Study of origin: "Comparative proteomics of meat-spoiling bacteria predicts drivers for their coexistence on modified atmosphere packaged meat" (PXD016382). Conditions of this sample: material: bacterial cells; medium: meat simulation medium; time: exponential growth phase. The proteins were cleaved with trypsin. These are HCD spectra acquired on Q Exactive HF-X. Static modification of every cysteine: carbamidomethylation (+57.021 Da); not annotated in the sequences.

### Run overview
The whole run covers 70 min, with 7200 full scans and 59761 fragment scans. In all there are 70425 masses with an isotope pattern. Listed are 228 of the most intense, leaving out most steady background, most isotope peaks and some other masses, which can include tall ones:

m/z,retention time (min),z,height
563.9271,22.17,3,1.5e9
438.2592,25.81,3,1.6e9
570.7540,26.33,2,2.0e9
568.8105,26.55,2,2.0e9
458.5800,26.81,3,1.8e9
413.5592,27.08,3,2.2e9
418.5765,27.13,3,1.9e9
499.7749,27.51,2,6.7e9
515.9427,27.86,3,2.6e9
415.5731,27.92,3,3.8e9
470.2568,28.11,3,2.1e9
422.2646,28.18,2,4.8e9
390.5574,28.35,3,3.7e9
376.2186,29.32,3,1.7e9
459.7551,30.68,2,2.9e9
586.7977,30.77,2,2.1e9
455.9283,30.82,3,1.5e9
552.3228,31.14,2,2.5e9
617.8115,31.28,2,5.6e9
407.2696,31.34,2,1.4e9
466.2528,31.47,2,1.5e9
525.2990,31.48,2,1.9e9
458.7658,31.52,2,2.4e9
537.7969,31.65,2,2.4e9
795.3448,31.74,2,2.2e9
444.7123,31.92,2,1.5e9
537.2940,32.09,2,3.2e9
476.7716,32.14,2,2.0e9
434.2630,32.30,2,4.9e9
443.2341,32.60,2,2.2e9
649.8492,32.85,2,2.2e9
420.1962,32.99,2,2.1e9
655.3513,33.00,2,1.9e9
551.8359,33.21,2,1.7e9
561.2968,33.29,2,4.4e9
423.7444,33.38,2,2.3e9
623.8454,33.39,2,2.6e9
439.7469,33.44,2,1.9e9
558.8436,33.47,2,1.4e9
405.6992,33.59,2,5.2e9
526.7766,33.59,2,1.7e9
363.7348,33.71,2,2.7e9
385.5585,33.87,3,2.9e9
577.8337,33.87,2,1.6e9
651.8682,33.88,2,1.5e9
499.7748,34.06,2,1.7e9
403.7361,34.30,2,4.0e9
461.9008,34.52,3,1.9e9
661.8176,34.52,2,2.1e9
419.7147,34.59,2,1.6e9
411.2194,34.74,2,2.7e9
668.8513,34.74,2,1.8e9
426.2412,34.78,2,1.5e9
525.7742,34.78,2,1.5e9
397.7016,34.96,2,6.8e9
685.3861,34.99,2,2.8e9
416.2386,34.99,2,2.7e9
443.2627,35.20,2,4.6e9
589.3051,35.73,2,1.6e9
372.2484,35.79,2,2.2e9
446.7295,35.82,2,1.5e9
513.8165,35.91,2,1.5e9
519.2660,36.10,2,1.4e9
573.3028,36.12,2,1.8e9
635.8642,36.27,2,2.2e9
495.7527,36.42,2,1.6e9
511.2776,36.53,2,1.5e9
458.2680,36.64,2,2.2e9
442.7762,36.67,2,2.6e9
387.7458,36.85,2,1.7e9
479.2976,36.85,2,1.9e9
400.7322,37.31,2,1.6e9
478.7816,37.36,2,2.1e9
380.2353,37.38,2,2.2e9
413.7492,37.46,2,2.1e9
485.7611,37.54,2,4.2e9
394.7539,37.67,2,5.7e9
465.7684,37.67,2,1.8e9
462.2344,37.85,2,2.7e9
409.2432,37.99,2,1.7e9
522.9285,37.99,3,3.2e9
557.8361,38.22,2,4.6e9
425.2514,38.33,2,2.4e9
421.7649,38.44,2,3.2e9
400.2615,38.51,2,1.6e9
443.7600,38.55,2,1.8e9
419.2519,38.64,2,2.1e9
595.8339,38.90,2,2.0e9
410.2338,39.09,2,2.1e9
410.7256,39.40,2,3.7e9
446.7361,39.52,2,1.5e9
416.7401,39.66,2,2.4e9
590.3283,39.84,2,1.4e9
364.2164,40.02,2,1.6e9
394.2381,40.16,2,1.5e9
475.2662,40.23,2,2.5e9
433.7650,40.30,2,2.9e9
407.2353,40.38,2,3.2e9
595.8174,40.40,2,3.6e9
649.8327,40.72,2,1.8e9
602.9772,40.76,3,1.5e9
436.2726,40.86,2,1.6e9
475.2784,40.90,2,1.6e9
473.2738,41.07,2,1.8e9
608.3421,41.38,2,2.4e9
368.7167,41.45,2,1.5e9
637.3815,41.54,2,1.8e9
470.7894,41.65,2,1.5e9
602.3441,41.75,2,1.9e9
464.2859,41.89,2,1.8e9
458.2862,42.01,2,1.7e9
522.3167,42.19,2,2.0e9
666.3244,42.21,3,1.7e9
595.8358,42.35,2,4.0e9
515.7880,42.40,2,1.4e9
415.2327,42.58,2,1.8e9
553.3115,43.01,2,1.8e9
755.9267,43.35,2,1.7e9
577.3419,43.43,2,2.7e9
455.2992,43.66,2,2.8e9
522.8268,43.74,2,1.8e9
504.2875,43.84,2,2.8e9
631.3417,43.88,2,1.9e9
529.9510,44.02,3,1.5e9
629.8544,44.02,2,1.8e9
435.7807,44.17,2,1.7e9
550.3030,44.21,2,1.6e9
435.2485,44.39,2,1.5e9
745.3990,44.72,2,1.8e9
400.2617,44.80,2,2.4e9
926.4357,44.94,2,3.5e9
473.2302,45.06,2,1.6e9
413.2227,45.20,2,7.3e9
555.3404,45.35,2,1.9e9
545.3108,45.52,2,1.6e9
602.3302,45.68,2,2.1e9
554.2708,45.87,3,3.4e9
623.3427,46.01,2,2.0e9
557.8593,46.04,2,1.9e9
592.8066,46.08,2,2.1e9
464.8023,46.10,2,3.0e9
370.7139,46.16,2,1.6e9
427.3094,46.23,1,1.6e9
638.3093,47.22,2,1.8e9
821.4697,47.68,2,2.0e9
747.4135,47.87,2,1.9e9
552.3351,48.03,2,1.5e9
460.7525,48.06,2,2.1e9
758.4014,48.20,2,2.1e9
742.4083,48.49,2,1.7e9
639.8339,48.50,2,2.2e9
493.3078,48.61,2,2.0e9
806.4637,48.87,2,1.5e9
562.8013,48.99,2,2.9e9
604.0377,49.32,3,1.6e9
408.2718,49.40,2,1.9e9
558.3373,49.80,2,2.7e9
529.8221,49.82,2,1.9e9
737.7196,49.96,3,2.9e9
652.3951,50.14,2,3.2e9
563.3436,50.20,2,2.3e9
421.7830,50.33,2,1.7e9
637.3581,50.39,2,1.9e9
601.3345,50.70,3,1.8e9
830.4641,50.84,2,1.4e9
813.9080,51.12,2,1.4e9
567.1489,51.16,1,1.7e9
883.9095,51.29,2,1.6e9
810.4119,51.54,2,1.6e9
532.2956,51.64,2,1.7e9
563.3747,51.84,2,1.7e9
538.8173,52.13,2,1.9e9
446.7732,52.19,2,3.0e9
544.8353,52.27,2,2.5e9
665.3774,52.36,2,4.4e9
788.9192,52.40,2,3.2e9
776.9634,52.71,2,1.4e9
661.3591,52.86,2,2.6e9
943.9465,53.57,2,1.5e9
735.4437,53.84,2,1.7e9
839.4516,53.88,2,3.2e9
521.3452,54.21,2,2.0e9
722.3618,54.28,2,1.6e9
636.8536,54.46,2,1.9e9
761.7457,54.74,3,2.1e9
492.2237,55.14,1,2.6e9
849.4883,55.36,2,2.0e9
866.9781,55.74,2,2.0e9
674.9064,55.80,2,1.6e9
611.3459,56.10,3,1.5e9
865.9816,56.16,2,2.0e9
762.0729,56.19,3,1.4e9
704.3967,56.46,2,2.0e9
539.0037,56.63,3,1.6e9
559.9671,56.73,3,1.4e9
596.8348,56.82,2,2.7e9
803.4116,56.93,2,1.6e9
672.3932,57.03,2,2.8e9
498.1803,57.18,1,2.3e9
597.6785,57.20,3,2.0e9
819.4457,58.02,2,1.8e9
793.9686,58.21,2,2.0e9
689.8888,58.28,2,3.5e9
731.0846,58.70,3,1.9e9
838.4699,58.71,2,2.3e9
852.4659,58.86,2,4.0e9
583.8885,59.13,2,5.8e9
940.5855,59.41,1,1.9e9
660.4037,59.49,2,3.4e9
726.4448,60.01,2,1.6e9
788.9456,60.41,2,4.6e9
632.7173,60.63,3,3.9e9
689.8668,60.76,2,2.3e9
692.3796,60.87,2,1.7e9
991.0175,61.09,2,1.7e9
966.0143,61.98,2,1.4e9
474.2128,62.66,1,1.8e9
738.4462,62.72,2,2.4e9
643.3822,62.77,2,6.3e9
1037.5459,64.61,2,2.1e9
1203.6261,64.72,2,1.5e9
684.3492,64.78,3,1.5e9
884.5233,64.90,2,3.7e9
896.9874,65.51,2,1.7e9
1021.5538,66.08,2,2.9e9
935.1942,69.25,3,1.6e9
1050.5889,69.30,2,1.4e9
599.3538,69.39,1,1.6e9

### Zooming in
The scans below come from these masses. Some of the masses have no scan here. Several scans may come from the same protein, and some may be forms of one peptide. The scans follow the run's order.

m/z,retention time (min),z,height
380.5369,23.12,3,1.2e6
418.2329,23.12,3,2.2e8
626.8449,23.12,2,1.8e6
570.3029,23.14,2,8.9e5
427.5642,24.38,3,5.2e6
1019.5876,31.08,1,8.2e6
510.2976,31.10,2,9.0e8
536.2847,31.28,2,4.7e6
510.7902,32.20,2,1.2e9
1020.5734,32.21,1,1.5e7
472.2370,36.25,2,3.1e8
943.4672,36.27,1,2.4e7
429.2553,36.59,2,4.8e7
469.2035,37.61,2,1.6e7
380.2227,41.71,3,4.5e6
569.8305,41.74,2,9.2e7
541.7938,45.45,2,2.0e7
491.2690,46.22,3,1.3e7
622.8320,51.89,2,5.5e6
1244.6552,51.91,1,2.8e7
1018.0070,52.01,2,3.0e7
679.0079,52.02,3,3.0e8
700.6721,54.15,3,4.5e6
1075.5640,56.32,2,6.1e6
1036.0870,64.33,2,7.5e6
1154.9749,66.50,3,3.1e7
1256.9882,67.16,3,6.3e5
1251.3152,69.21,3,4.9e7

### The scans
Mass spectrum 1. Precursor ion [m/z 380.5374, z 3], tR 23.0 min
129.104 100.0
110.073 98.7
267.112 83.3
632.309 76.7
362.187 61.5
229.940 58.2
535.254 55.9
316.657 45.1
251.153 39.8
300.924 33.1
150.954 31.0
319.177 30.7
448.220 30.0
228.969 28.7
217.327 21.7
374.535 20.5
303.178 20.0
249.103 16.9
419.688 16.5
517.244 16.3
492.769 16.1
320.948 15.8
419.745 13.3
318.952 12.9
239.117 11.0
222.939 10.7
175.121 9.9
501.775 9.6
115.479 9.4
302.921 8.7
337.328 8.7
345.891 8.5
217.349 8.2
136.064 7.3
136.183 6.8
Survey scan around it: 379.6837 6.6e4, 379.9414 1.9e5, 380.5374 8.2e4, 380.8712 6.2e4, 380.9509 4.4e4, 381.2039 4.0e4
Explained peaks:
m/z 175.121: y1
m/z 319.177: y3
m/z 448.220: y4
m/z 535.254: y5
m/z 632.309: y6
m/z 316.657: y6^2+
m/z 501.775: y9^2+
m/z 267.112: b2
m/z 303.178: b5^2+
m/z 517.244: y5-18
m/z 492.769: y9-18^2+
m/z 249.103: b2-18
m/z 362.187: b3-18
m/z 239.117: a2
m/z 374.535: parent-18^3+
m/z 110.073: immonium H
Best candidate: HELKPSEGSR
Estimated confidence: 99%
From: Large ribosomal subunit protein uL15 (rplO, A0A1D2LJQ8)

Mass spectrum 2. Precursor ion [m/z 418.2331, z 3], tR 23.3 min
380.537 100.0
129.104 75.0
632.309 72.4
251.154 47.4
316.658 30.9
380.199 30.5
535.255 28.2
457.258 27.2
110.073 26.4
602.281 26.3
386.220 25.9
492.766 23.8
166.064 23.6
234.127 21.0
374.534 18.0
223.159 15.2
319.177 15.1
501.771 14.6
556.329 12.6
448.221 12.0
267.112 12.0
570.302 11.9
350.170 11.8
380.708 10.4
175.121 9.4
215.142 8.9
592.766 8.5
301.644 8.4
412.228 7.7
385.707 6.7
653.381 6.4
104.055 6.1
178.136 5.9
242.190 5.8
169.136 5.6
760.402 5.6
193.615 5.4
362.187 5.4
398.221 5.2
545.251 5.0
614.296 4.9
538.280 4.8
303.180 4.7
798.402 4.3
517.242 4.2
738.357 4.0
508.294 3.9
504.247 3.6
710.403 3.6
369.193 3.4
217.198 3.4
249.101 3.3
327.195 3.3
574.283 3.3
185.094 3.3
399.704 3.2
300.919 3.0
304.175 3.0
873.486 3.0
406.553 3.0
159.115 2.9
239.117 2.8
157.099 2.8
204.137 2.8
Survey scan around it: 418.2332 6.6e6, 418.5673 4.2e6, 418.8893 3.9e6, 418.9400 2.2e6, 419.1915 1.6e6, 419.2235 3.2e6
Relative to scan 1, this peptide measures about 113.09 Da heavier. The two peak together, so the shorter may have broken off the longer in the ion source. Recurring here: that scan's y1, y3, y4, y5, y6, y6^2+ and y9^2+. Shifted by that mass: scan 1's b2 to 380.199 (b3 here).
Explained peaks:
m/z 175.121: y1
m/z 319.177: y3
m/z 448.221: y4
m/z 535.255: y5
m/z 632.309: y6
m/z 316.658: y6^2+
m/z 760.402: y7
m/z 380.708: y7^2+
m/z 873.486: y8
m/z 501.771: y9^2+
m/z 570.302: y10^2+
m/z 380.537: y10^3+
m/z 251.154: b2
m/z 380.199: b3
m/z 517.242: y5-18
m/z 614.296: y6-18
m/z 492.766: y9-18^2+
m/z 362.187: b3-18
m/z 223.159: a2
m/z 412.228: parent-18^3+
m/z 157.099: internal PS-28
m/z 185.094: internal PS
m/z 239.117: internal HE-28
m/z 242.190: internal LK
m/z 249.101: internal HE-18
m/z 267.112: internal HE
m/z 508.294: internal HELK
m/z 110.073: immonium H
Best candidate: LHELKPSEGSR
Estimated confidence: 99%
From: Large ribosomal subunit protein uL15 (rplO, A0A1D2LJQ8)
Apparently also in the isolation window: RPGSM(+15.99)GPVAPNR/3 at m/z 418.89, with y3 386.220, b4 398.221, y4 457.258, y5 556.329, b6 602.281, y6 653.381, y7 710.403, b8 798.402

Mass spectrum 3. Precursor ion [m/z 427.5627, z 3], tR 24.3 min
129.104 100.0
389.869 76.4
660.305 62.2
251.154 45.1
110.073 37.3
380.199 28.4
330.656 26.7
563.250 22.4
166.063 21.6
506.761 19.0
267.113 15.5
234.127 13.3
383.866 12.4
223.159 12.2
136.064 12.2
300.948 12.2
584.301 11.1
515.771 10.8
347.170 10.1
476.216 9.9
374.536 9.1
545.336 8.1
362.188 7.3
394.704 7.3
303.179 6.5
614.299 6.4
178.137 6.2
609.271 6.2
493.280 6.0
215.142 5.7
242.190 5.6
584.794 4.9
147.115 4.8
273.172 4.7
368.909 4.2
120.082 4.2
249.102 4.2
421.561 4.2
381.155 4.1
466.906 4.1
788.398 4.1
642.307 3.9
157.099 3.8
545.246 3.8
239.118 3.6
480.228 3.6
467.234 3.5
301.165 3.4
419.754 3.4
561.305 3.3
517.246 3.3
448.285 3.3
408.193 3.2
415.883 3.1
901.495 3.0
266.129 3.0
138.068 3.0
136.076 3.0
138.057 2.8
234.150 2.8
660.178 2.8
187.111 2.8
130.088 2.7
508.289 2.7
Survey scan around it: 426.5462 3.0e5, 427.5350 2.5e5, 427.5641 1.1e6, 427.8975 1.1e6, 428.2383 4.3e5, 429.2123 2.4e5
Against scan 2, the neutral mass is about 27.99 Da heavier. Recurring here: scan 2's b2 and b3. Shifted by that mass, divided by the ion's charge: scan 2's y3 to 347.170, y4 to 476.216, y5 to 563.250, y6 to 660.305, y6^2+ to 330.656.
Explained peaks:
m/z 347.170: y3
m/z 476.216: y4
m/z 563.250: y5
m/z 660.305: y6
m/z 330.656: y6^2+
m/z 788.398: y7
m/z 394.704: y7^2+
m/z 301.165: y8^3+
m/z 515.771: y9^2+
m/z 584.301: y10^2+
m/z 389.869: y10^3+
m/z 251.154: b2
m/z 380.199: b3
m/z 493.280: b4
m/z 506.761: y9-18^2+
m/z 362.188: b3-18
m/z 223.159: a2
m/z 421.561: parent-18^3+
m/z 239.118: internal HE-28
m/z 242.190: internal LK
m/z 249.102: internal HE-18
m/z 267.113: internal HE
m/z 110.073: immonium H
Best candidate: LHELKPSEGS(+27.99)R
Estimated confidence: 85%
From: Large ribosomal subunit protein uL15 (rplO, A0A1D2LJQ8)

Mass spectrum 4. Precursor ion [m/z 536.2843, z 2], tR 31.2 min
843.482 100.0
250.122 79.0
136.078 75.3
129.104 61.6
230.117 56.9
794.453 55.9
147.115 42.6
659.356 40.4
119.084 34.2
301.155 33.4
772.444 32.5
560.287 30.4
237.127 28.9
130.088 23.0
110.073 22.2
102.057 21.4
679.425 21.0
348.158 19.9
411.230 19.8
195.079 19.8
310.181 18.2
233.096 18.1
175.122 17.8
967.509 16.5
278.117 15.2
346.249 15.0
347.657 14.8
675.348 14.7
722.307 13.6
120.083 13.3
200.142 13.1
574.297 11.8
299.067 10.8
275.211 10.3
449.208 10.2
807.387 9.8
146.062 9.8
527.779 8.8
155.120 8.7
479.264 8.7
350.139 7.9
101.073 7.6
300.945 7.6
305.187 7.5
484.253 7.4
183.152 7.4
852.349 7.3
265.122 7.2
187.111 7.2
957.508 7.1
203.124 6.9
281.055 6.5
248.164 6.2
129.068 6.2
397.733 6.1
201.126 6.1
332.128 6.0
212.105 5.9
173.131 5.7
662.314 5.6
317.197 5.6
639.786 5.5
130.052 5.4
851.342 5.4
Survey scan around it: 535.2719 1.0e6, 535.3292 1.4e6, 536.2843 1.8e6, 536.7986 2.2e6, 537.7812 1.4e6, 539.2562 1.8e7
Explained peaks:
m/z 147.115: y1
m/z 275.211: y2
m/z 346.249: y3
m/z 679.425: y6
m/z 794.453: y7
m/z 397.733: y7^2+
m/z 957.508: y8
m/z 479.264: y8^2+
m/z 278.117: b2
m/z 129.104: y1-18
m/z 130.088: y1-17
m/z 250.122: a2
m/z 527.779: parent-17^2+
m/z 332.128: internal DSF-18
m/z 350.139: internal DSF
m/z 449.208: internal DSFV
m/z 120.083: immonium F
m/z 136.078: immonium Y
Best candidate: NYDSFVAKK
Estimated confidence: 99%
From: Glycerol-3-phosphate dehydrogenase (glpD, A0A2X0PVG8)
Apparently also in the isolation window: TQALVNEAAR/2 at m/z 536.80, with y1 175.122, b2 230.117, b3 301.155, y3 317.197, y5 560.287, y6 659.356, y7 772.444, y8 843.482

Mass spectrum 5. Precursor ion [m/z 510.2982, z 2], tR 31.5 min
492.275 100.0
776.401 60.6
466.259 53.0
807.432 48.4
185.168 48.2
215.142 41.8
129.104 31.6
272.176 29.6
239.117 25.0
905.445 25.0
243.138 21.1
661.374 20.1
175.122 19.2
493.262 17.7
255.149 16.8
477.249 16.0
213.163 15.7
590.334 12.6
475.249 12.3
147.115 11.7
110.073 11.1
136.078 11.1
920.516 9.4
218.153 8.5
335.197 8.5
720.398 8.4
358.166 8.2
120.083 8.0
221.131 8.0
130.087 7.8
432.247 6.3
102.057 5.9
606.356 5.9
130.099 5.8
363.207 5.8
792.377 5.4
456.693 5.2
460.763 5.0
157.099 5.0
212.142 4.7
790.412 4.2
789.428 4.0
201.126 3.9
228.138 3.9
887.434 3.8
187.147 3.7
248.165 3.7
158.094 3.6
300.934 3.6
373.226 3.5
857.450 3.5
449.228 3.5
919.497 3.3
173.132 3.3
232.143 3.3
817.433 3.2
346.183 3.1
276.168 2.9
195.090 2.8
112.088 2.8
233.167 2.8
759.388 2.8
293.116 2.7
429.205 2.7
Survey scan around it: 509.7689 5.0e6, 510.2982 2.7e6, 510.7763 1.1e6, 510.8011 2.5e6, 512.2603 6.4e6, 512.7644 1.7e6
Explained peaks:
m/z 147.115: y1
m/z 248.165: y2
m/z 335.197: y3
m/z 606.356: y6
m/z 720.398: y7
m/z 807.432: y8
m/z 920.516: y9
m/z 460.763: y9^2+
m/z 213.163: b2
m/z 129.104: y1-18
m/z 130.087: y1-17
m/z 789.428: y8-18
m/z 790.412: y8-17
m/z 185.168: a2
Best candidate: VLSNGTLSTK
Estimated confidence: 99%
From: Large ribosomal subunit protein uL15 (rplO, A0A1D2LJQ8)
Apparently also in the isolation window: IEDALNSTR/2 at m/z 509.77, with y1 175.122, b2 243.138, y2 276.168, b3 358.166, y3 363.207, b4 429.205, y4 477.249, y5 590.334, y6 661.374, y7 776.401, y8 905.445

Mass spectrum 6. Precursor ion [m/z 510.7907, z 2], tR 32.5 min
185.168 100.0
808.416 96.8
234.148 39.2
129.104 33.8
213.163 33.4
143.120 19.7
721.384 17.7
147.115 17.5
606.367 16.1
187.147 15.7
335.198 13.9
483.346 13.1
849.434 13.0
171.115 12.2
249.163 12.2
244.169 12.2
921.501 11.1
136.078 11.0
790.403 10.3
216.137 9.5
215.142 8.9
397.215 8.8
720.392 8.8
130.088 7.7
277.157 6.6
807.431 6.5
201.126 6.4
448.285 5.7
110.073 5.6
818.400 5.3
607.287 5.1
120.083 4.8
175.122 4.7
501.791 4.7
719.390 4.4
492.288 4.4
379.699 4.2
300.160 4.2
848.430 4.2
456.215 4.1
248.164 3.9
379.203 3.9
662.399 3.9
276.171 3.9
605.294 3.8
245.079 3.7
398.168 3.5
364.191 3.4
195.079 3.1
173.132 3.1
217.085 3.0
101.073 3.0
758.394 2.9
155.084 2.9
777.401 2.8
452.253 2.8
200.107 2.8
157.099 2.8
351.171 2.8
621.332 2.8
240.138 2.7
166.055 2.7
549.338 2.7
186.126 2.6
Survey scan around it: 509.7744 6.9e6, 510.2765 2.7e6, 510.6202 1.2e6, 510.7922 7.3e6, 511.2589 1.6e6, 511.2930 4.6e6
Relative to scan 5, this peptide measures about 0.99 Da heavier. Recurring here: that scan's b2, y1, y2 and y3. Moved by the same mass: that scan's y7 to 721.384, y8 to 808.416, y9 to 921.501.
Explained peaks:
m/z 147.115: y1
m/z 248.164: y2
m/z 335.198: y3
m/z 448.285: y4
m/z 549.338: y5
m/z 721.384: y7
m/z 808.416: y8
m/z 921.501: y9
m/z 213.163: b2
m/z 129.104: y1-18
m/z 130.088: y1-17
m/z 790.403: y8-18
m/z 452.253: y9-18^2+
m/z 397.215: b4-18
m/z 185.168: a2
m/z 173.132: internal LS-28
m/z 187.147: internal TL-28
m/z 201.126: internal LS
m/z 215.142: internal TL
Best candidate: VLSN(+0.98)GTLSTK
Estimated confidence: 98%
From: Large ribosomal subunit protein uL15 (rplO, A0A1D2LJQ8)

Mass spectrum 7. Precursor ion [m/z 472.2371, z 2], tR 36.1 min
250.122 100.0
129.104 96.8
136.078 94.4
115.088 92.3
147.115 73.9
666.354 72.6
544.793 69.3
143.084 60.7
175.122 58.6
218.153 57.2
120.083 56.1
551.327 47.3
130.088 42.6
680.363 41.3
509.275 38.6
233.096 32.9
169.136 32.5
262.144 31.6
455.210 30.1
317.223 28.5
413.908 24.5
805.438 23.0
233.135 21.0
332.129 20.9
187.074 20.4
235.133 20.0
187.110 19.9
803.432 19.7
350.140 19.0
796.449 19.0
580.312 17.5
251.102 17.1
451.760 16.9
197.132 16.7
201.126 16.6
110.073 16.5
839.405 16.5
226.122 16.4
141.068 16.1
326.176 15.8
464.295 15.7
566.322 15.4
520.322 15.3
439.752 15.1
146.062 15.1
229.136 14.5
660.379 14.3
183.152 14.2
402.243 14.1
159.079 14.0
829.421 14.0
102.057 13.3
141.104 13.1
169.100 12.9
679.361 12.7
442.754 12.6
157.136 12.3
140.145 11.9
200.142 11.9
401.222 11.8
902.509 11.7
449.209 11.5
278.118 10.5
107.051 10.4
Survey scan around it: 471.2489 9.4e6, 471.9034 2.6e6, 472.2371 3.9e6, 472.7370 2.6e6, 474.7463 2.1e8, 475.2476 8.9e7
Against scan 4, the neutral mass is about 128.09 Da lighter. Shared peaks include scan 4's b2 and y1. Moved by the same mass: scan 4's y3 to 218.153 (y2 here), y6 to 551.327 (y5 here), y7 to 666.354 (y6 here), y8 to 829.421 (y7 here).
Explained peaks:
m/z 147.115: y1
m/z 218.153: y2
m/z 317.223: y3
m/z 464.295: y4
m/z 551.327: y5
m/z 666.354: y6
m/z 829.421: y7
m/z 278.118: b2
m/z 129.104: y1-18
m/z 130.088: y1-17
m/z 200.142: y2-18
m/z 201.126: y2-17
m/z 250.122: a2
m/z 332.129: internal DSF-18
m/z 350.140: internal DSF
m/z 449.209: internal DSFV
m/z 120.083: immonium F
m/z 136.078: immonium Y
Best candidate: NYDSFVAK
Estimated confidence: 99%
From: Glycerol-3-phosphate dehydrogenase (glpD, A0A2X0PVG8)

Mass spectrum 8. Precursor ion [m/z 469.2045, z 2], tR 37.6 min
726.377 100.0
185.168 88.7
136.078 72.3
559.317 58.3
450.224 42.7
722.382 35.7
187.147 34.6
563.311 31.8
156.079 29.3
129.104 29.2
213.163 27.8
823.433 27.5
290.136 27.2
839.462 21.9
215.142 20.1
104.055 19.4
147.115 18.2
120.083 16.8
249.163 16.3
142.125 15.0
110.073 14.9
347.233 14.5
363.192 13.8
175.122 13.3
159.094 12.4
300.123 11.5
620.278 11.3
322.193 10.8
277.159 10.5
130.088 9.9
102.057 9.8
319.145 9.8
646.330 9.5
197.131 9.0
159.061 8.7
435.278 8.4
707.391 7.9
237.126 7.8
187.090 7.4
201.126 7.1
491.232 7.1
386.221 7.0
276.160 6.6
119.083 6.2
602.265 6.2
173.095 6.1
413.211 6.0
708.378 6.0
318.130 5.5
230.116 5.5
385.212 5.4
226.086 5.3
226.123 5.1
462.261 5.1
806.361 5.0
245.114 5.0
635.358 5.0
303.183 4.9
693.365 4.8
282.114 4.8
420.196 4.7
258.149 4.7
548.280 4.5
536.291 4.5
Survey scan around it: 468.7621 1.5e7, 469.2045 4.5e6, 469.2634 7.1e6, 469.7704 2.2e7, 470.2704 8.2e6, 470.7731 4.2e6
Explained peaks:
m/z 156.079: y1
m/z 319.145: y2
m/z 420.196: y3
m/z 491.232: y4
m/z 620.278: y5
m/z 806.361: y6
m/z 318.130: b2
m/z 602.265: y5-18
m/z 300.123: b2-18
m/z 290.136: a2
m/z 102.057: immonium E
m/z 104.055: immonium M
m/z 110.073: immonium H
m/z 136.078: immonium Y
m/z 159.094: immonium W
Best candidate: MWEATYH
Estimated confidence: 99%
From: NAD-dependent malic enzyme (Conversion of malate into pyruvate) (maeC, A0A2X0QBC8)
Apparently also in the isolation window: VLYLSSEK/2 at m/z 469.77, with y1 147.115, b2 213.163, y2 276.160, y3 363.192, y4 450.224, y5 563.311, y6 726.377, y7 839.462

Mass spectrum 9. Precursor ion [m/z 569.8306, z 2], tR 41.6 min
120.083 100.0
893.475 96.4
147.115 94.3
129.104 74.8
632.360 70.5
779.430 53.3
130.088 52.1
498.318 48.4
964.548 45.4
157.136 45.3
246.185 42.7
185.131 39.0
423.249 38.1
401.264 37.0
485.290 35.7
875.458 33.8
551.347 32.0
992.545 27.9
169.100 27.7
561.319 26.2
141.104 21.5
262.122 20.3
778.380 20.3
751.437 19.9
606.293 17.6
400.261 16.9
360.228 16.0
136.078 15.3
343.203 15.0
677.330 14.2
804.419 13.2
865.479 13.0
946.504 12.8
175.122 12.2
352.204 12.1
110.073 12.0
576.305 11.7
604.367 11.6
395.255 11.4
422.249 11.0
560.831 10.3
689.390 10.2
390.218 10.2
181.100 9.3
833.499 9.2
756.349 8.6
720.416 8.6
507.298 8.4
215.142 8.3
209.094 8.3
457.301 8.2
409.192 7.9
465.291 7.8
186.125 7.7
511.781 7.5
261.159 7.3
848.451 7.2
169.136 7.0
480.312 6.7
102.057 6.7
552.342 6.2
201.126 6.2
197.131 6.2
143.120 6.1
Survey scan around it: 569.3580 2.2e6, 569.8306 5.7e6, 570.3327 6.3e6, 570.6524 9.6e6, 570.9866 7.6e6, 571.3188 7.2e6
Explained peaks:
m/z 147.115: y1
m/z 246.185: y2
m/z 360.228: y3
m/z 507.298: y4
m/z 485.290: b5
m/z 632.360: b6
m/z 779.430: b7
m/z 390.218: b7^2+
m/z 893.475: b8
m/z 992.545: b9
m/z 129.104: y1-18
m/z 130.088: y1-17
m/z 343.203: y3-17
m/z 875.458: b8-18
m/z 604.367: a6
m/z 751.437: a7
m/z 865.479: a8
m/z 964.548: a9
m/z 561.319: parent-17^2+
m/z 262.122: internal FN
m/z 409.192: internal FFN
m/z 120.083: immonium F
Best candidate: RTGAVFFNVK
Estimated confidence: 99%
From: Glycerol-3-phosphate dehydrogenase (glpD, A0A2X0PVG8)

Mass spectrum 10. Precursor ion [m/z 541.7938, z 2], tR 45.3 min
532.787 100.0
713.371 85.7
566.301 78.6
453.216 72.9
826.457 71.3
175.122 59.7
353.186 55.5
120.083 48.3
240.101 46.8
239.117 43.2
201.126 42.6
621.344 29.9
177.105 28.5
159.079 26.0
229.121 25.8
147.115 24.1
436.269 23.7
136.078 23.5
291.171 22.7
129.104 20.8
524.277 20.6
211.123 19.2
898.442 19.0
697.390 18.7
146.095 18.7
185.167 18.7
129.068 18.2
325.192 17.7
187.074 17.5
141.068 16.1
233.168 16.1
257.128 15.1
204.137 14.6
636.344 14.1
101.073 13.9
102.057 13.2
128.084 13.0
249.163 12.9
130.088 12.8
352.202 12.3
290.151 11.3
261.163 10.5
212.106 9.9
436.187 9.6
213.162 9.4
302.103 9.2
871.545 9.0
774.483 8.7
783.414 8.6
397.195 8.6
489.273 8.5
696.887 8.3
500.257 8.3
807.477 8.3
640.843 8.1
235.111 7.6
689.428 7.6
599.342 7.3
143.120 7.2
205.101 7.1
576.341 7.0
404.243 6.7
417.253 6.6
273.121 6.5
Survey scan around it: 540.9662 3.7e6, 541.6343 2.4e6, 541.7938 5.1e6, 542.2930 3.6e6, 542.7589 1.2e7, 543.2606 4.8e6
Explained peaks:
m/z 175.122: y1
m/z 290.151: y2
m/z 453.216: y3
m/z 566.301: y4
m/z 713.371: y5
m/z 826.457: y6
m/z 257.128: b2
m/z 273.121: y2-17
m/z 436.187: y3-17
m/z 239.117: b2-18
m/z 240.101: b2-17
m/z 352.202: b3-18
m/z 353.186: b3-17
m/z 500.257: b4-17
m/z 101.073: a1
m/z 532.787: parent-18^2+
m/z 233.168: internal LF-28
m/z 261.163: internal LF
m/z 120.083: immonium F
m/z 136.078: immonium Y
Best candidate: QQLFIYDR
Estimated confidence: 99%
From: NAD-dependent malic enzyme (Conversion of malate into pyruvate) (maeC, A0A2X0QBC8)
Apparently also in the isolation window: GEDFFNVEK/2 at m/z 542.76, with y1 147.115, b2 187.074, b3 302.103, y4 489.273, y5 636.344, y6 783.414, y7 898.442

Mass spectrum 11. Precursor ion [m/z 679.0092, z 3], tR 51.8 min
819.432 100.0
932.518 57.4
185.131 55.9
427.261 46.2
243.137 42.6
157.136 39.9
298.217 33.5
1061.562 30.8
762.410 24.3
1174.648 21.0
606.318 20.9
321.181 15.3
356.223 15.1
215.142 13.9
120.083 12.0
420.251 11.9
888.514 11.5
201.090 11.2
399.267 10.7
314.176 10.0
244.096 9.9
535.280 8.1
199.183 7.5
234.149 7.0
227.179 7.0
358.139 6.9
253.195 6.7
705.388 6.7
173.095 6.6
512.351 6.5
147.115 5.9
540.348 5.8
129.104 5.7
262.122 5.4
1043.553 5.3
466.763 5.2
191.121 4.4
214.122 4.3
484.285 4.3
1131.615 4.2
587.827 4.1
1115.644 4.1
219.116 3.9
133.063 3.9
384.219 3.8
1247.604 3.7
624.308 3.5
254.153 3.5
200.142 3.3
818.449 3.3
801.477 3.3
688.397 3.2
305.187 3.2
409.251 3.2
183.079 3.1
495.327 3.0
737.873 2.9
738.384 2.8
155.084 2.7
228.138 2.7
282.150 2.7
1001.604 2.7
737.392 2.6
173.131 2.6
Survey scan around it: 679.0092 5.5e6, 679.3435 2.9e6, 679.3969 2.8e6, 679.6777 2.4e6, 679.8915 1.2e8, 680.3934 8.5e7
Explained peaks:
m/z 147.115: y1
m/z 234.149: y2
m/z 305.187: y3
m/z 1247.604: y11
m/z 624.308: y11^2+
m/z 737.873: y13^2+
m/z 201.090: b2
m/z 129.104: y1-18
m/z 183.079: b2-18
m/z 282.150: b3-18
m/z 173.095: a2
m/z 120.083: immonium F
Best candidate: EAVNFNLTEEEGHFLASK
Estimated confidence: 90%
From: Glycerol-3-phosphate dehydrogenase (glpD, A0A2X0PVG8)
Apparently also in the isolation window: AILELGGVADVSSK/2 at m/z 679.89, with b2 185.131, b3 298.217, y3 321.181, y4 420.251, b4 427.261, y5 535.280, b5 540.348, y6 606.318, y7 705.388, y8 762.410, y9 819.432, y10 932.518, y11 1061.562, y12 1174.648

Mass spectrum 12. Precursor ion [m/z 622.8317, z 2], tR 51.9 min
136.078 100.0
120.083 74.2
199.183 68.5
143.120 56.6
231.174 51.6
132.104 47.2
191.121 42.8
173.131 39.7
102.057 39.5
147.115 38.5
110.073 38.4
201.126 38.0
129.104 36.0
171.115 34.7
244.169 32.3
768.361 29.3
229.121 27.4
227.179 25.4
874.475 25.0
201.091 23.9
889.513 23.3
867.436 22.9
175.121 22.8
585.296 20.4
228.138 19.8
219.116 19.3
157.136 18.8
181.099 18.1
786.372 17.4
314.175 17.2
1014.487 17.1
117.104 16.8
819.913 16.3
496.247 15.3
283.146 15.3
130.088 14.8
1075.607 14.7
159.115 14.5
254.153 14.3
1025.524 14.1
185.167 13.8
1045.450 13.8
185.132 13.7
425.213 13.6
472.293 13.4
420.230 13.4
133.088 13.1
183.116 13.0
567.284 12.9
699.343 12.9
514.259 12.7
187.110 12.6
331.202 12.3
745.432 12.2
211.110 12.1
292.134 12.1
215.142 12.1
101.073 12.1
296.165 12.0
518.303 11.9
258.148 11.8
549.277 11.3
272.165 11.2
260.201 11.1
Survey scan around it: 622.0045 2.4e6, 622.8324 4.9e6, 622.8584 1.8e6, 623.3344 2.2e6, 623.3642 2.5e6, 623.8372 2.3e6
Explained peaks:
m/z 132.104: y1
m/z 231.174: y2
m/z 201.091: b2
m/z 314.175: b3
m/z 514.259: b5
m/z 585.296: b6
m/z 699.343: b8
m/z 786.372: b9
m/z 1014.487: b11
m/z 296.165: b3-18
m/z 425.213: b4-18
m/z 496.247: b5-18
m/z 567.284: b6-18
m/z 768.361: b9-18
m/z 867.436: b10-18
m/z 102.057: a1
Best candidate: EAIEAAGGSVEVI
Estimated confidence: 99%
From: Large ribosomal subunit protein uL15 (rplO, A0A1D2LJQ8)

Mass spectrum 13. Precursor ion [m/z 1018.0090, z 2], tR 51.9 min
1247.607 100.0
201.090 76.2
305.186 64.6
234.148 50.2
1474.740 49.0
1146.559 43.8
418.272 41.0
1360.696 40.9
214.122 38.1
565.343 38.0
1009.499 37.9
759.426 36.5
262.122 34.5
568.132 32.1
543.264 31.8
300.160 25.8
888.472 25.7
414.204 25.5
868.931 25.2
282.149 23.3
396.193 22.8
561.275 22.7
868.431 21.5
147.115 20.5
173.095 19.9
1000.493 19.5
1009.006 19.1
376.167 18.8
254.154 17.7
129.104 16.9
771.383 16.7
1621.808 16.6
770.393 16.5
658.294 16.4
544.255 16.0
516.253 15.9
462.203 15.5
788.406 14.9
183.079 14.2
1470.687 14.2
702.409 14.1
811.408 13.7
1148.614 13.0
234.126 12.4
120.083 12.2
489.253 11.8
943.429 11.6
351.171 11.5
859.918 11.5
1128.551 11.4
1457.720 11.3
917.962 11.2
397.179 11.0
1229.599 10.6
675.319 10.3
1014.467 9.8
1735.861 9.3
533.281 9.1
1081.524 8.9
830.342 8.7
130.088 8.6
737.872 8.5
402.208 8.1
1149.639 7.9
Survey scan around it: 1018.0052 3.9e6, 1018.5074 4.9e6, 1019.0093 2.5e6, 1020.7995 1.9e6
Same neutral mass as scan 11, at another charge and at about the same time. Recurring here: scan 11's b2, y1, y2, y3, y11 and y13^2+.
Explained peaks:
m/z 147.115: y1
m/z 234.148: y2
m/z 305.186: y3
m/z 418.272: y4
m/z 565.343: y5
m/z 702.409: y6
m/z 759.426: y7
m/z 888.472: y8
m/z 1146.559: y10
m/z 1247.607: y11
m/z 1360.696: y12
m/z 1474.740: y13
m/z 737.872: y13^2+
m/z 1621.808: y14
m/z 811.408: y14^2+
m/z 1735.861: y15
m/z 868.431: y15^2+
m/z 917.962: y16^2+
m/z 201.090: b2
m/z 300.160: b3
m/z 414.204: b4
m/z 561.275: b5
m/z 675.319: b6
m/z 788.406: b7
m/z 129.104: y1-18
m/z 130.088: y1-17
m/z 1128.551: y10-18
m/z 1229.599: y11-18
m/z 1457.720: y13-17
m/z 859.918: y15-17^2+
m/z 183.079: b2-18
m/z 282.149: b3-18
m/z 396.193: b4-18
m/z 397.179: b4-17
m/z 543.264: b5-18
m/z 658.294: b6-17
m/z 770.393: b7-18
m/z 771.383: b7-17
m/z 1000.493: b9-18
m/z 173.095: a2
m/z 533.281: a5
m/z 1009.006: parent-18^2+
m/z 1009.499: parent-17^2+
m/z 214.122: internal VN
m/z 234.126: internal NF-28
m/z 262.122: internal NF
m/z 376.167: internal NFN
m/z 489.253: internal NFNL
m/z 120.083: immonium F
m/z 868.931: y15^2+ isotope
Best candidate: EAVNFNLTEEEGHFLASK
Estimated confidence: 99%
From: Glycerol-3-phosphate dehydrogenase (glpD, A0A2X0PVG8)

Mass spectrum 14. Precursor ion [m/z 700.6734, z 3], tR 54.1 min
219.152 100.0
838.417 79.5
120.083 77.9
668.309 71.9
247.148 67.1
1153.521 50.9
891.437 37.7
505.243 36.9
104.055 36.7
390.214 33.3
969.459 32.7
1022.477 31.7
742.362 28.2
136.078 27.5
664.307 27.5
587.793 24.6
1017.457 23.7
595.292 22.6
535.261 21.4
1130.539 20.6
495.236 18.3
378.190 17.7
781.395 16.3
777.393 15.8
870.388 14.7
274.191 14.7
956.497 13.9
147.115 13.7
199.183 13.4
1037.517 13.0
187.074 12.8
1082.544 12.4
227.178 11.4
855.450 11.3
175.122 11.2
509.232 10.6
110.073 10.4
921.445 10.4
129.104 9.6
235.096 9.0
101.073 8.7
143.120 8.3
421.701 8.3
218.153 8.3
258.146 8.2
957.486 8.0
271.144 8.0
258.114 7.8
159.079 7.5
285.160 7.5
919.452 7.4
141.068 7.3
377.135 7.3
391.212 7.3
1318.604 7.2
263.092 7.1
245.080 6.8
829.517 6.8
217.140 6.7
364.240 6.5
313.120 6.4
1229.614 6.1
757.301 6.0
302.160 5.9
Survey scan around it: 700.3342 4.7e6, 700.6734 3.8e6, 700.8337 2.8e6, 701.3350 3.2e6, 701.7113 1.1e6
Explained peaks:
m/z 175.122: y1
m/z 390.214: y3
m/z 505.243: y4
m/z 668.309: y5
m/z 781.395: y6
m/z 838.417: y7
m/z 969.459: y8
m/z 1082.544: y9
m/z 1229.614: y10
m/z 921.445: y15^2+
m/z 187.074: b2
m/z 258.114: b3
m/z 757.301: b7
m/z 870.388: b8
m/z 1017.457: b9
m/z 509.232: b9^2+
m/z 1130.539: b10
m/z 1318.604: b12
m/z 159.079: a2
m/z 302.160: internal LMG
m/z 101.073: immonium Q
m/z 104.055: immonium M
m/z 110.073: immonium H
m/z 120.083: immonium F
m/z 136.078: immonium Y
Best candidate: ADAM(+15.99)SQHLFLMGLYDTNR at M+1
Estimated confidence: 95%
From: NAD-dependent malic enzyme (Conversion of malate into pyruvate) (maeC, A0A2X0QBC8)

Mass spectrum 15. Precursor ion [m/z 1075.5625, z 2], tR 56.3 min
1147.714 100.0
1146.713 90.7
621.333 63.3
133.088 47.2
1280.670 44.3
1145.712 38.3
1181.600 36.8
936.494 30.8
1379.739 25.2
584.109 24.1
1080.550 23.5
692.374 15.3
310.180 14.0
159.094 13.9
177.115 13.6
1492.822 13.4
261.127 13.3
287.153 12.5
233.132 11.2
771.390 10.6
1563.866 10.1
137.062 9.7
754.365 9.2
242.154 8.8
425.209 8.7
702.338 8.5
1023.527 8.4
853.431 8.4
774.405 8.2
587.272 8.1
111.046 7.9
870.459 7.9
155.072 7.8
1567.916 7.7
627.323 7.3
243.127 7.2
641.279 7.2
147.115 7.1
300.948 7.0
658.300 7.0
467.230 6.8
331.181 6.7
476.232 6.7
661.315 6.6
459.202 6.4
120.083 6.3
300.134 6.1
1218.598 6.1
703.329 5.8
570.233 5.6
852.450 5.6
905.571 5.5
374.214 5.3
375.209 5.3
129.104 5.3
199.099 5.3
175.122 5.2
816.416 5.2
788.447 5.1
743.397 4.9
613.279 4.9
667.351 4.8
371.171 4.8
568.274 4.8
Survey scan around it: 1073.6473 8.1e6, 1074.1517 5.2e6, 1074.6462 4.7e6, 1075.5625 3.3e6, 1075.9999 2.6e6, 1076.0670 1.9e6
Explained peaks:
m/z 147.115: y1
m/z 310.180: y2
m/z 425.209: y3
m/z 621.333: y5
m/z 692.374: y6
m/z 936.494: y8
m/z 1023.527: y9
m/z 1080.550: y10
m/z 1181.600: y11
m/z 1280.670: y12
m/z 1379.739: y13
m/z 1492.822: y14
m/z 1563.866: y15
m/z 459.202: b4
m/z 658.300: b6
m/z 771.390: b7
m/z 870.459: b8
m/z 129.104: y1-18
m/z 570.233: b5-17
m/z 641.279: b6-17
m/z 754.365: b7-17
m/z 852.450: b8-18
m/z 853.431: b8-17
m/z 743.397: a7
m/z 300.134: internal NGQ
m/z 371.171: internal NGQA
m/z 627.323: internal PFAPVD
m/z 120.083: immonium F
m/z 159.094: immonium W
Best candidate: WTNGQALVVTGSPFAPVDYK
Estimated confidence: 99%
From: NAD-dependent malic enzyme (Conversion of malate into pyruvate) (maeC, A0A2X0QBC8)

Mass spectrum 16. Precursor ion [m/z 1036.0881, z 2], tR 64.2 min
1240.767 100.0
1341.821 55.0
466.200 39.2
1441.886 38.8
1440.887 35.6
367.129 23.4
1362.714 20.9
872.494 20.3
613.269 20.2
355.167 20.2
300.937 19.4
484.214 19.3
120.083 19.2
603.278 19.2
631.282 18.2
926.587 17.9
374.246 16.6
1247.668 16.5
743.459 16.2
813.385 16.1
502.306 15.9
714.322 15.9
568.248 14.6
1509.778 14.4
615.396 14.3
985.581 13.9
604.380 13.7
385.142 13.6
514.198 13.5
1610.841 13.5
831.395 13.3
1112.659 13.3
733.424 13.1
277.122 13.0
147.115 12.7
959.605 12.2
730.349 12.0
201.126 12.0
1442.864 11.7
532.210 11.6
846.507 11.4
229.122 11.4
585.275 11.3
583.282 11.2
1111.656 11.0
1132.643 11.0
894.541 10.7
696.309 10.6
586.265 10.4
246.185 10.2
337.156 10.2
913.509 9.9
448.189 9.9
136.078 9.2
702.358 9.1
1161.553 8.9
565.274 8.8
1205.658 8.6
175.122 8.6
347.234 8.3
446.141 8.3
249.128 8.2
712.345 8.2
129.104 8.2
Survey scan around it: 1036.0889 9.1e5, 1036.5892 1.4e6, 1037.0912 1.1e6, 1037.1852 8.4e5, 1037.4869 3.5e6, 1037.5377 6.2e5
Explained peaks:
m/z 147.115: y1
m/z 347.234: y3
m/z 604.380: y6
m/z 733.424: y7
m/z 846.507: y8
m/z 1240.767: y12
m/z 1341.821: y13
m/z 1440.887: y14
m/z 277.122: b2
m/z 532.210: b5
m/z 631.282: b6
m/z 730.349: b7
m/z 831.395: b8
m/z 129.104: y1-18
m/z 514.198: b5-18
m/z 613.269: b6-18
m/z 712.345: b7-18
m/z 813.385: b8-18
m/z 249.128: a2
m/z 702.358: a7
m/z 355.167: internal D(-18.01)GTV
m/z 385.142: internal ED(-18.01)GT
m/z 120.083: immonium F
m/z 1441.886: y14 isotope
Best candidate: FED(-18.01)GTVVTPALLIETGVISK
Estimated confidence: 20%
Other possibilities: FEDGT(-18.01)VVTPALLIETGVISK 15%
From: Large ribosomal subunit protein uL15 (rplO, A0A1D2LJQ8), if the peptide is right

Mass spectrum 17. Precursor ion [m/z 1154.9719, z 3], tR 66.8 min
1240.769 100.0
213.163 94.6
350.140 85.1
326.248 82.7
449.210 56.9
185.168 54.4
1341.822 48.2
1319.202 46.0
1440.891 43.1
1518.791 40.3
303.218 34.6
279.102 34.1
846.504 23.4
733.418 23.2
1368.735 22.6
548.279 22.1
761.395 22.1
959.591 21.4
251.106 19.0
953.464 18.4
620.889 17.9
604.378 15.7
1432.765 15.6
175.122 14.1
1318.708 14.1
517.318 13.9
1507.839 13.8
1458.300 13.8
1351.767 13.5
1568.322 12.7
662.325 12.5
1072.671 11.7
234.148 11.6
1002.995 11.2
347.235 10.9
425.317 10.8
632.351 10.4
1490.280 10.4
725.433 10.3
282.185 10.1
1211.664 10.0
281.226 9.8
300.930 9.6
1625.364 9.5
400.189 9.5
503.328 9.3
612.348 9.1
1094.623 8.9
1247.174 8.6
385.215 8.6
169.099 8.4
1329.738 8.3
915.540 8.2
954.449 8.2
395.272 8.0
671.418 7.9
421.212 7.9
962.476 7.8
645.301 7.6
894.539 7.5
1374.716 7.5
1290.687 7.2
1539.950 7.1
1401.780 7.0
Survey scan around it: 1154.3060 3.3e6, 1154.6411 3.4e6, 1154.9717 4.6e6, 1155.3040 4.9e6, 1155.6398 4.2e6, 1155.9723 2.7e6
Explained peaks:
m/z 234.148: y2
m/z 347.235: y3
m/z 503.328: y5
m/z 604.378: y6
m/z 733.418: y7
m/z 846.504: y8
m/z 959.591: y9
m/z 1072.671: y10
m/z 1240.769: y12
m/z 620.889: y12^2+
m/z 1341.822: y13
m/z 671.418: y13^2+
m/z 1440.891: y14
m/z 1539.950: y15
m/z 1351.767: y25^2+
m/z 1458.300: y27^2+
m/z 1507.839: y28^2+
m/z 279.102: b2
m/z 350.140: b3
m/z 449.210: b4
m/z 548.279: b5
m/z 662.325: b6
m/z 761.395: b7
m/z 1374.716: b12
m/z 962.476: b17^2+
m/z 645.301: b6-17
m/z 953.464: b17-18^2+
m/z 1002.995: b18-18^2+
m/z 251.106: a2
m/z 421.212: a4
m/z 169.099: internal PA
m/z 185.168: internal VI-28
m/z 213.163: internal VI
m/z 282.185: internal PAL
m/z 395.272: internal PALL
Best candidate: DYAVVNVETLNRFEDGTVVTPALLIETGVISK
Estimated confidence: 99%
From: Large ribosomal subunit protein uL15 (rplO, A0A1D2LJQ8)

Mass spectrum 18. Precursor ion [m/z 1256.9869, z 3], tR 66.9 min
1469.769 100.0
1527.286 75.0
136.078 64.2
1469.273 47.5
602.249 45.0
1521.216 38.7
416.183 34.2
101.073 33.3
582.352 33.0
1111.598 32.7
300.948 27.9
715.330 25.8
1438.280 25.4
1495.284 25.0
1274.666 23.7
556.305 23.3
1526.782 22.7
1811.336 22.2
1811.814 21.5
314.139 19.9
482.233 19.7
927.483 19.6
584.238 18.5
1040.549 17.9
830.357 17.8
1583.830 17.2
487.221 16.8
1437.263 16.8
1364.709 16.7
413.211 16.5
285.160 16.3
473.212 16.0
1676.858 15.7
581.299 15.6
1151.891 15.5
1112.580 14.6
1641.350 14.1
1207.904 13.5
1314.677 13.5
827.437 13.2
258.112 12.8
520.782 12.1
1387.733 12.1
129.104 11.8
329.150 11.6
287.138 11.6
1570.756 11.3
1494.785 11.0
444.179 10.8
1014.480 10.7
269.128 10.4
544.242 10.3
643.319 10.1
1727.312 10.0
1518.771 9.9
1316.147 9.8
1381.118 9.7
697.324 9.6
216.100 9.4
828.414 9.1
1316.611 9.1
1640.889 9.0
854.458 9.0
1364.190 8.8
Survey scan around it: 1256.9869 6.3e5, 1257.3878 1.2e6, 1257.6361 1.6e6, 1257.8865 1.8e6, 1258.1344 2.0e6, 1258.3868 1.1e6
Explained peaks:
m/z 582.352: y4
m/z 854.458: y14^2+
m/z 1364.709: y23^2+
m/z 1469.769: y25^2+
m/z 1527.286: y26^2+
m/z 1583.830: y27^2+
m/z 1641.350: y28^2+
m/z 1676.858: y29^2+
m/z 287.138: b3
m/z 416.183: b4
m/z 487.221: b5
m/z 602.249: b6
m/z 715.330: b7
m/z 830.357: b8
m/z 1495.284: y26-64^2+
m/z 1518.771: y26-17^2+
m/z 269.128: b3-18
m/z 584.238: b6-18
m/z 697.324: b7-18
m/z 329.150: internal QEA
m/z 444.179: internal QEAD
m/z 101.073: immonium Q
m/z 136.078: immonium Y
Best candidate: ASQEADIDPIVDAQLM(+15.99)YAIEN(+0.98)ESVVRPVDFFIR at M+1
Estimated confidence: 55%
From: Glycerol-3-phosphate dehydrogenase (glpD, A0A2X0PVG8), if the peptide is right

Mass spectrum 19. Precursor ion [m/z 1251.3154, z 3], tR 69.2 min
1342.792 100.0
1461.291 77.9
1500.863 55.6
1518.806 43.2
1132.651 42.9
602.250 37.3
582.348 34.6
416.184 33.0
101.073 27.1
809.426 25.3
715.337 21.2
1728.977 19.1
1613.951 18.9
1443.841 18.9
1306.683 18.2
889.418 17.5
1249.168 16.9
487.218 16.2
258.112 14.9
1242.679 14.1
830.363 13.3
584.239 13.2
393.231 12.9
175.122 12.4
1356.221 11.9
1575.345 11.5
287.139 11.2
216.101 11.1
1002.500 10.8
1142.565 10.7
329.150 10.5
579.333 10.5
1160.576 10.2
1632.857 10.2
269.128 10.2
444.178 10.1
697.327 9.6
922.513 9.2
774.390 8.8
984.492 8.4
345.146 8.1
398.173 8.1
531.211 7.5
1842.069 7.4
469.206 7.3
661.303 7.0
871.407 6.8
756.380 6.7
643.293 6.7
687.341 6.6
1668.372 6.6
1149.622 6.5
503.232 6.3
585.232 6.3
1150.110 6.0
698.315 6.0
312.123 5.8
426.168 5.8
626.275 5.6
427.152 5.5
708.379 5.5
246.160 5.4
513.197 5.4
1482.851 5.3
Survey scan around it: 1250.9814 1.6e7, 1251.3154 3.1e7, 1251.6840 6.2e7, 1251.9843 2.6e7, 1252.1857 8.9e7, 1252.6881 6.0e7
Explained peaks:
m/z 175.122: y1
m/z 582.348: y4
m/z 1149.622: y19^2+
m/z 1249.168: y21^2+
m/z 1306.683: y22^2+
m/z 1356.221: y23^2+
m/z 1461.291: y25^2+
m/z 1518.806: y26^2+
m/z 1575.345: y27^2+
m/z 1632.857: y28^2+
m/z 1668.372: y29^2+
m/z 287.139: b3
m/z 416.184: b4
m/z 487.218: b5
m/z 602.250: b6
m/z 715.337: b7
m/z 830.363: b8
m/z 269.128: b3-18
m/z 398.173: b4-18
m/z 469.206: b5-18
m/z 584.239: b6-18
m/z 697.327: b7-18
m/z 698.315: b7-17
m/z 687.341: a7
m/z 216.101: internal SQ
m/z 258.112: internal QE
m/z 329.150: internal QEA
m/z 345.146: internal SQE
m/z 444.178: internal QEAD
m/z 101.073: immonium Q
Best candidate: ASQEADIDPIVDAQLMYAIENESVVRPVDFFIR at M+1
Estimated confidence: 90%
From: Glycerol-3-phosphate dehydrogenase (glpD, A0A2X0PVG8)

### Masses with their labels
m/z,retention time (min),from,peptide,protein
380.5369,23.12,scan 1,HELKPSEGSR,rplO
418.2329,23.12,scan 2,LHELKPSEGSR,rplO
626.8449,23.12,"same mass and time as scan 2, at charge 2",LHELKPSEGSR,rplO
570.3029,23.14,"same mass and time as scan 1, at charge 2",HELKPSEGSR,rplO
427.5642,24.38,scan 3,LHELKPSEGS(+27.99)R,rplO
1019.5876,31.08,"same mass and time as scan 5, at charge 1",VLSNGTLSTK,rplO
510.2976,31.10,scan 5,VLSNGTLSTK,rplO
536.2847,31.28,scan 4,NYDSFVAKK,glpD
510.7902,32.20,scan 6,VLSN(+0.98)GTLSTK,rplO
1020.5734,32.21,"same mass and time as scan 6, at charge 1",VLSN(+0.98)GTLSTK,rplO
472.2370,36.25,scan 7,NYDSFVAK,glpD
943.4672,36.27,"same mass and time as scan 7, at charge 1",NYDSFVAK,glpD
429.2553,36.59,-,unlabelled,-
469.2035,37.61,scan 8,MWEATYH,maeC
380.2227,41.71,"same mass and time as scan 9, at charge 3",RTGAVFFNVK,glpD
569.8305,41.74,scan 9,RTGAVFFNVK,glpD
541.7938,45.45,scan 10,QQLFIYDR,maeC
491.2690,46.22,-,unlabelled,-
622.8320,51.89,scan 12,EAIEAAGGSVEVI,rplO
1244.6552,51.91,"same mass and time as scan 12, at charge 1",EAIEAAGGSVEVI,rplO
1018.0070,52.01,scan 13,EAVNFNLTEEEGHFLASK,glpD
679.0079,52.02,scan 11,EAVNFNLTEEEGHFLASK,glpD
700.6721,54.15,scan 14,ADAM(+15.99)SQHLFLMGLYDTNR at M+1,maeC
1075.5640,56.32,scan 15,WTNGQALVVTGSPFAPVDYK,maeC
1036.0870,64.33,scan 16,FED(-18.01)GTVVTPALLIETGVISK (only a guess),"rplO, if the peptide is right"
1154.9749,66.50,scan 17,DYAVVNVETLNRFEDGTVVTPALLIETGVISK,rplO
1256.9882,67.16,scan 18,ASQEADIDPIVDAQLM(+15.99)YAIEN(+0.98)ESVVRPVDFFIR at M+1 (uncertain),"glpD, if the peptide is right"
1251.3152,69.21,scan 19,ASQEADIDPIVDAQLMYAIENESVVRPVDFFIR at M+1,glpD

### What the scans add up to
- Scans 1, 2, 3, 5, 6, 12 and 17: 5 peptides of Large ribosomal subunit protein uL15 (rplO, A0A1D2LJQ8). These scans cover residues 3-13, 73-104, 111-120 and 134-146 of its 146 residues. Scan 16 may belong here too.
- Scans 4, 7, 9, 11, 13 and 19: 5 peptides of Glycerol-3-phosphate dehydrogenase (glpD, A0A2X0PVG8). These scans cover residues 421-429, 432-449 and 463-505 of its 550 residues. Scan 18 may belong here too.
- Scans 8, 10, 14 and 15: 4 peptides of NAD-dependent malic enzyme (Conversion of malate into pyruvate) (maeC, A0A2X0QBC8). These scans cover residues 54-71, 321-328, 420-439 and 537-543 of its 543 residues.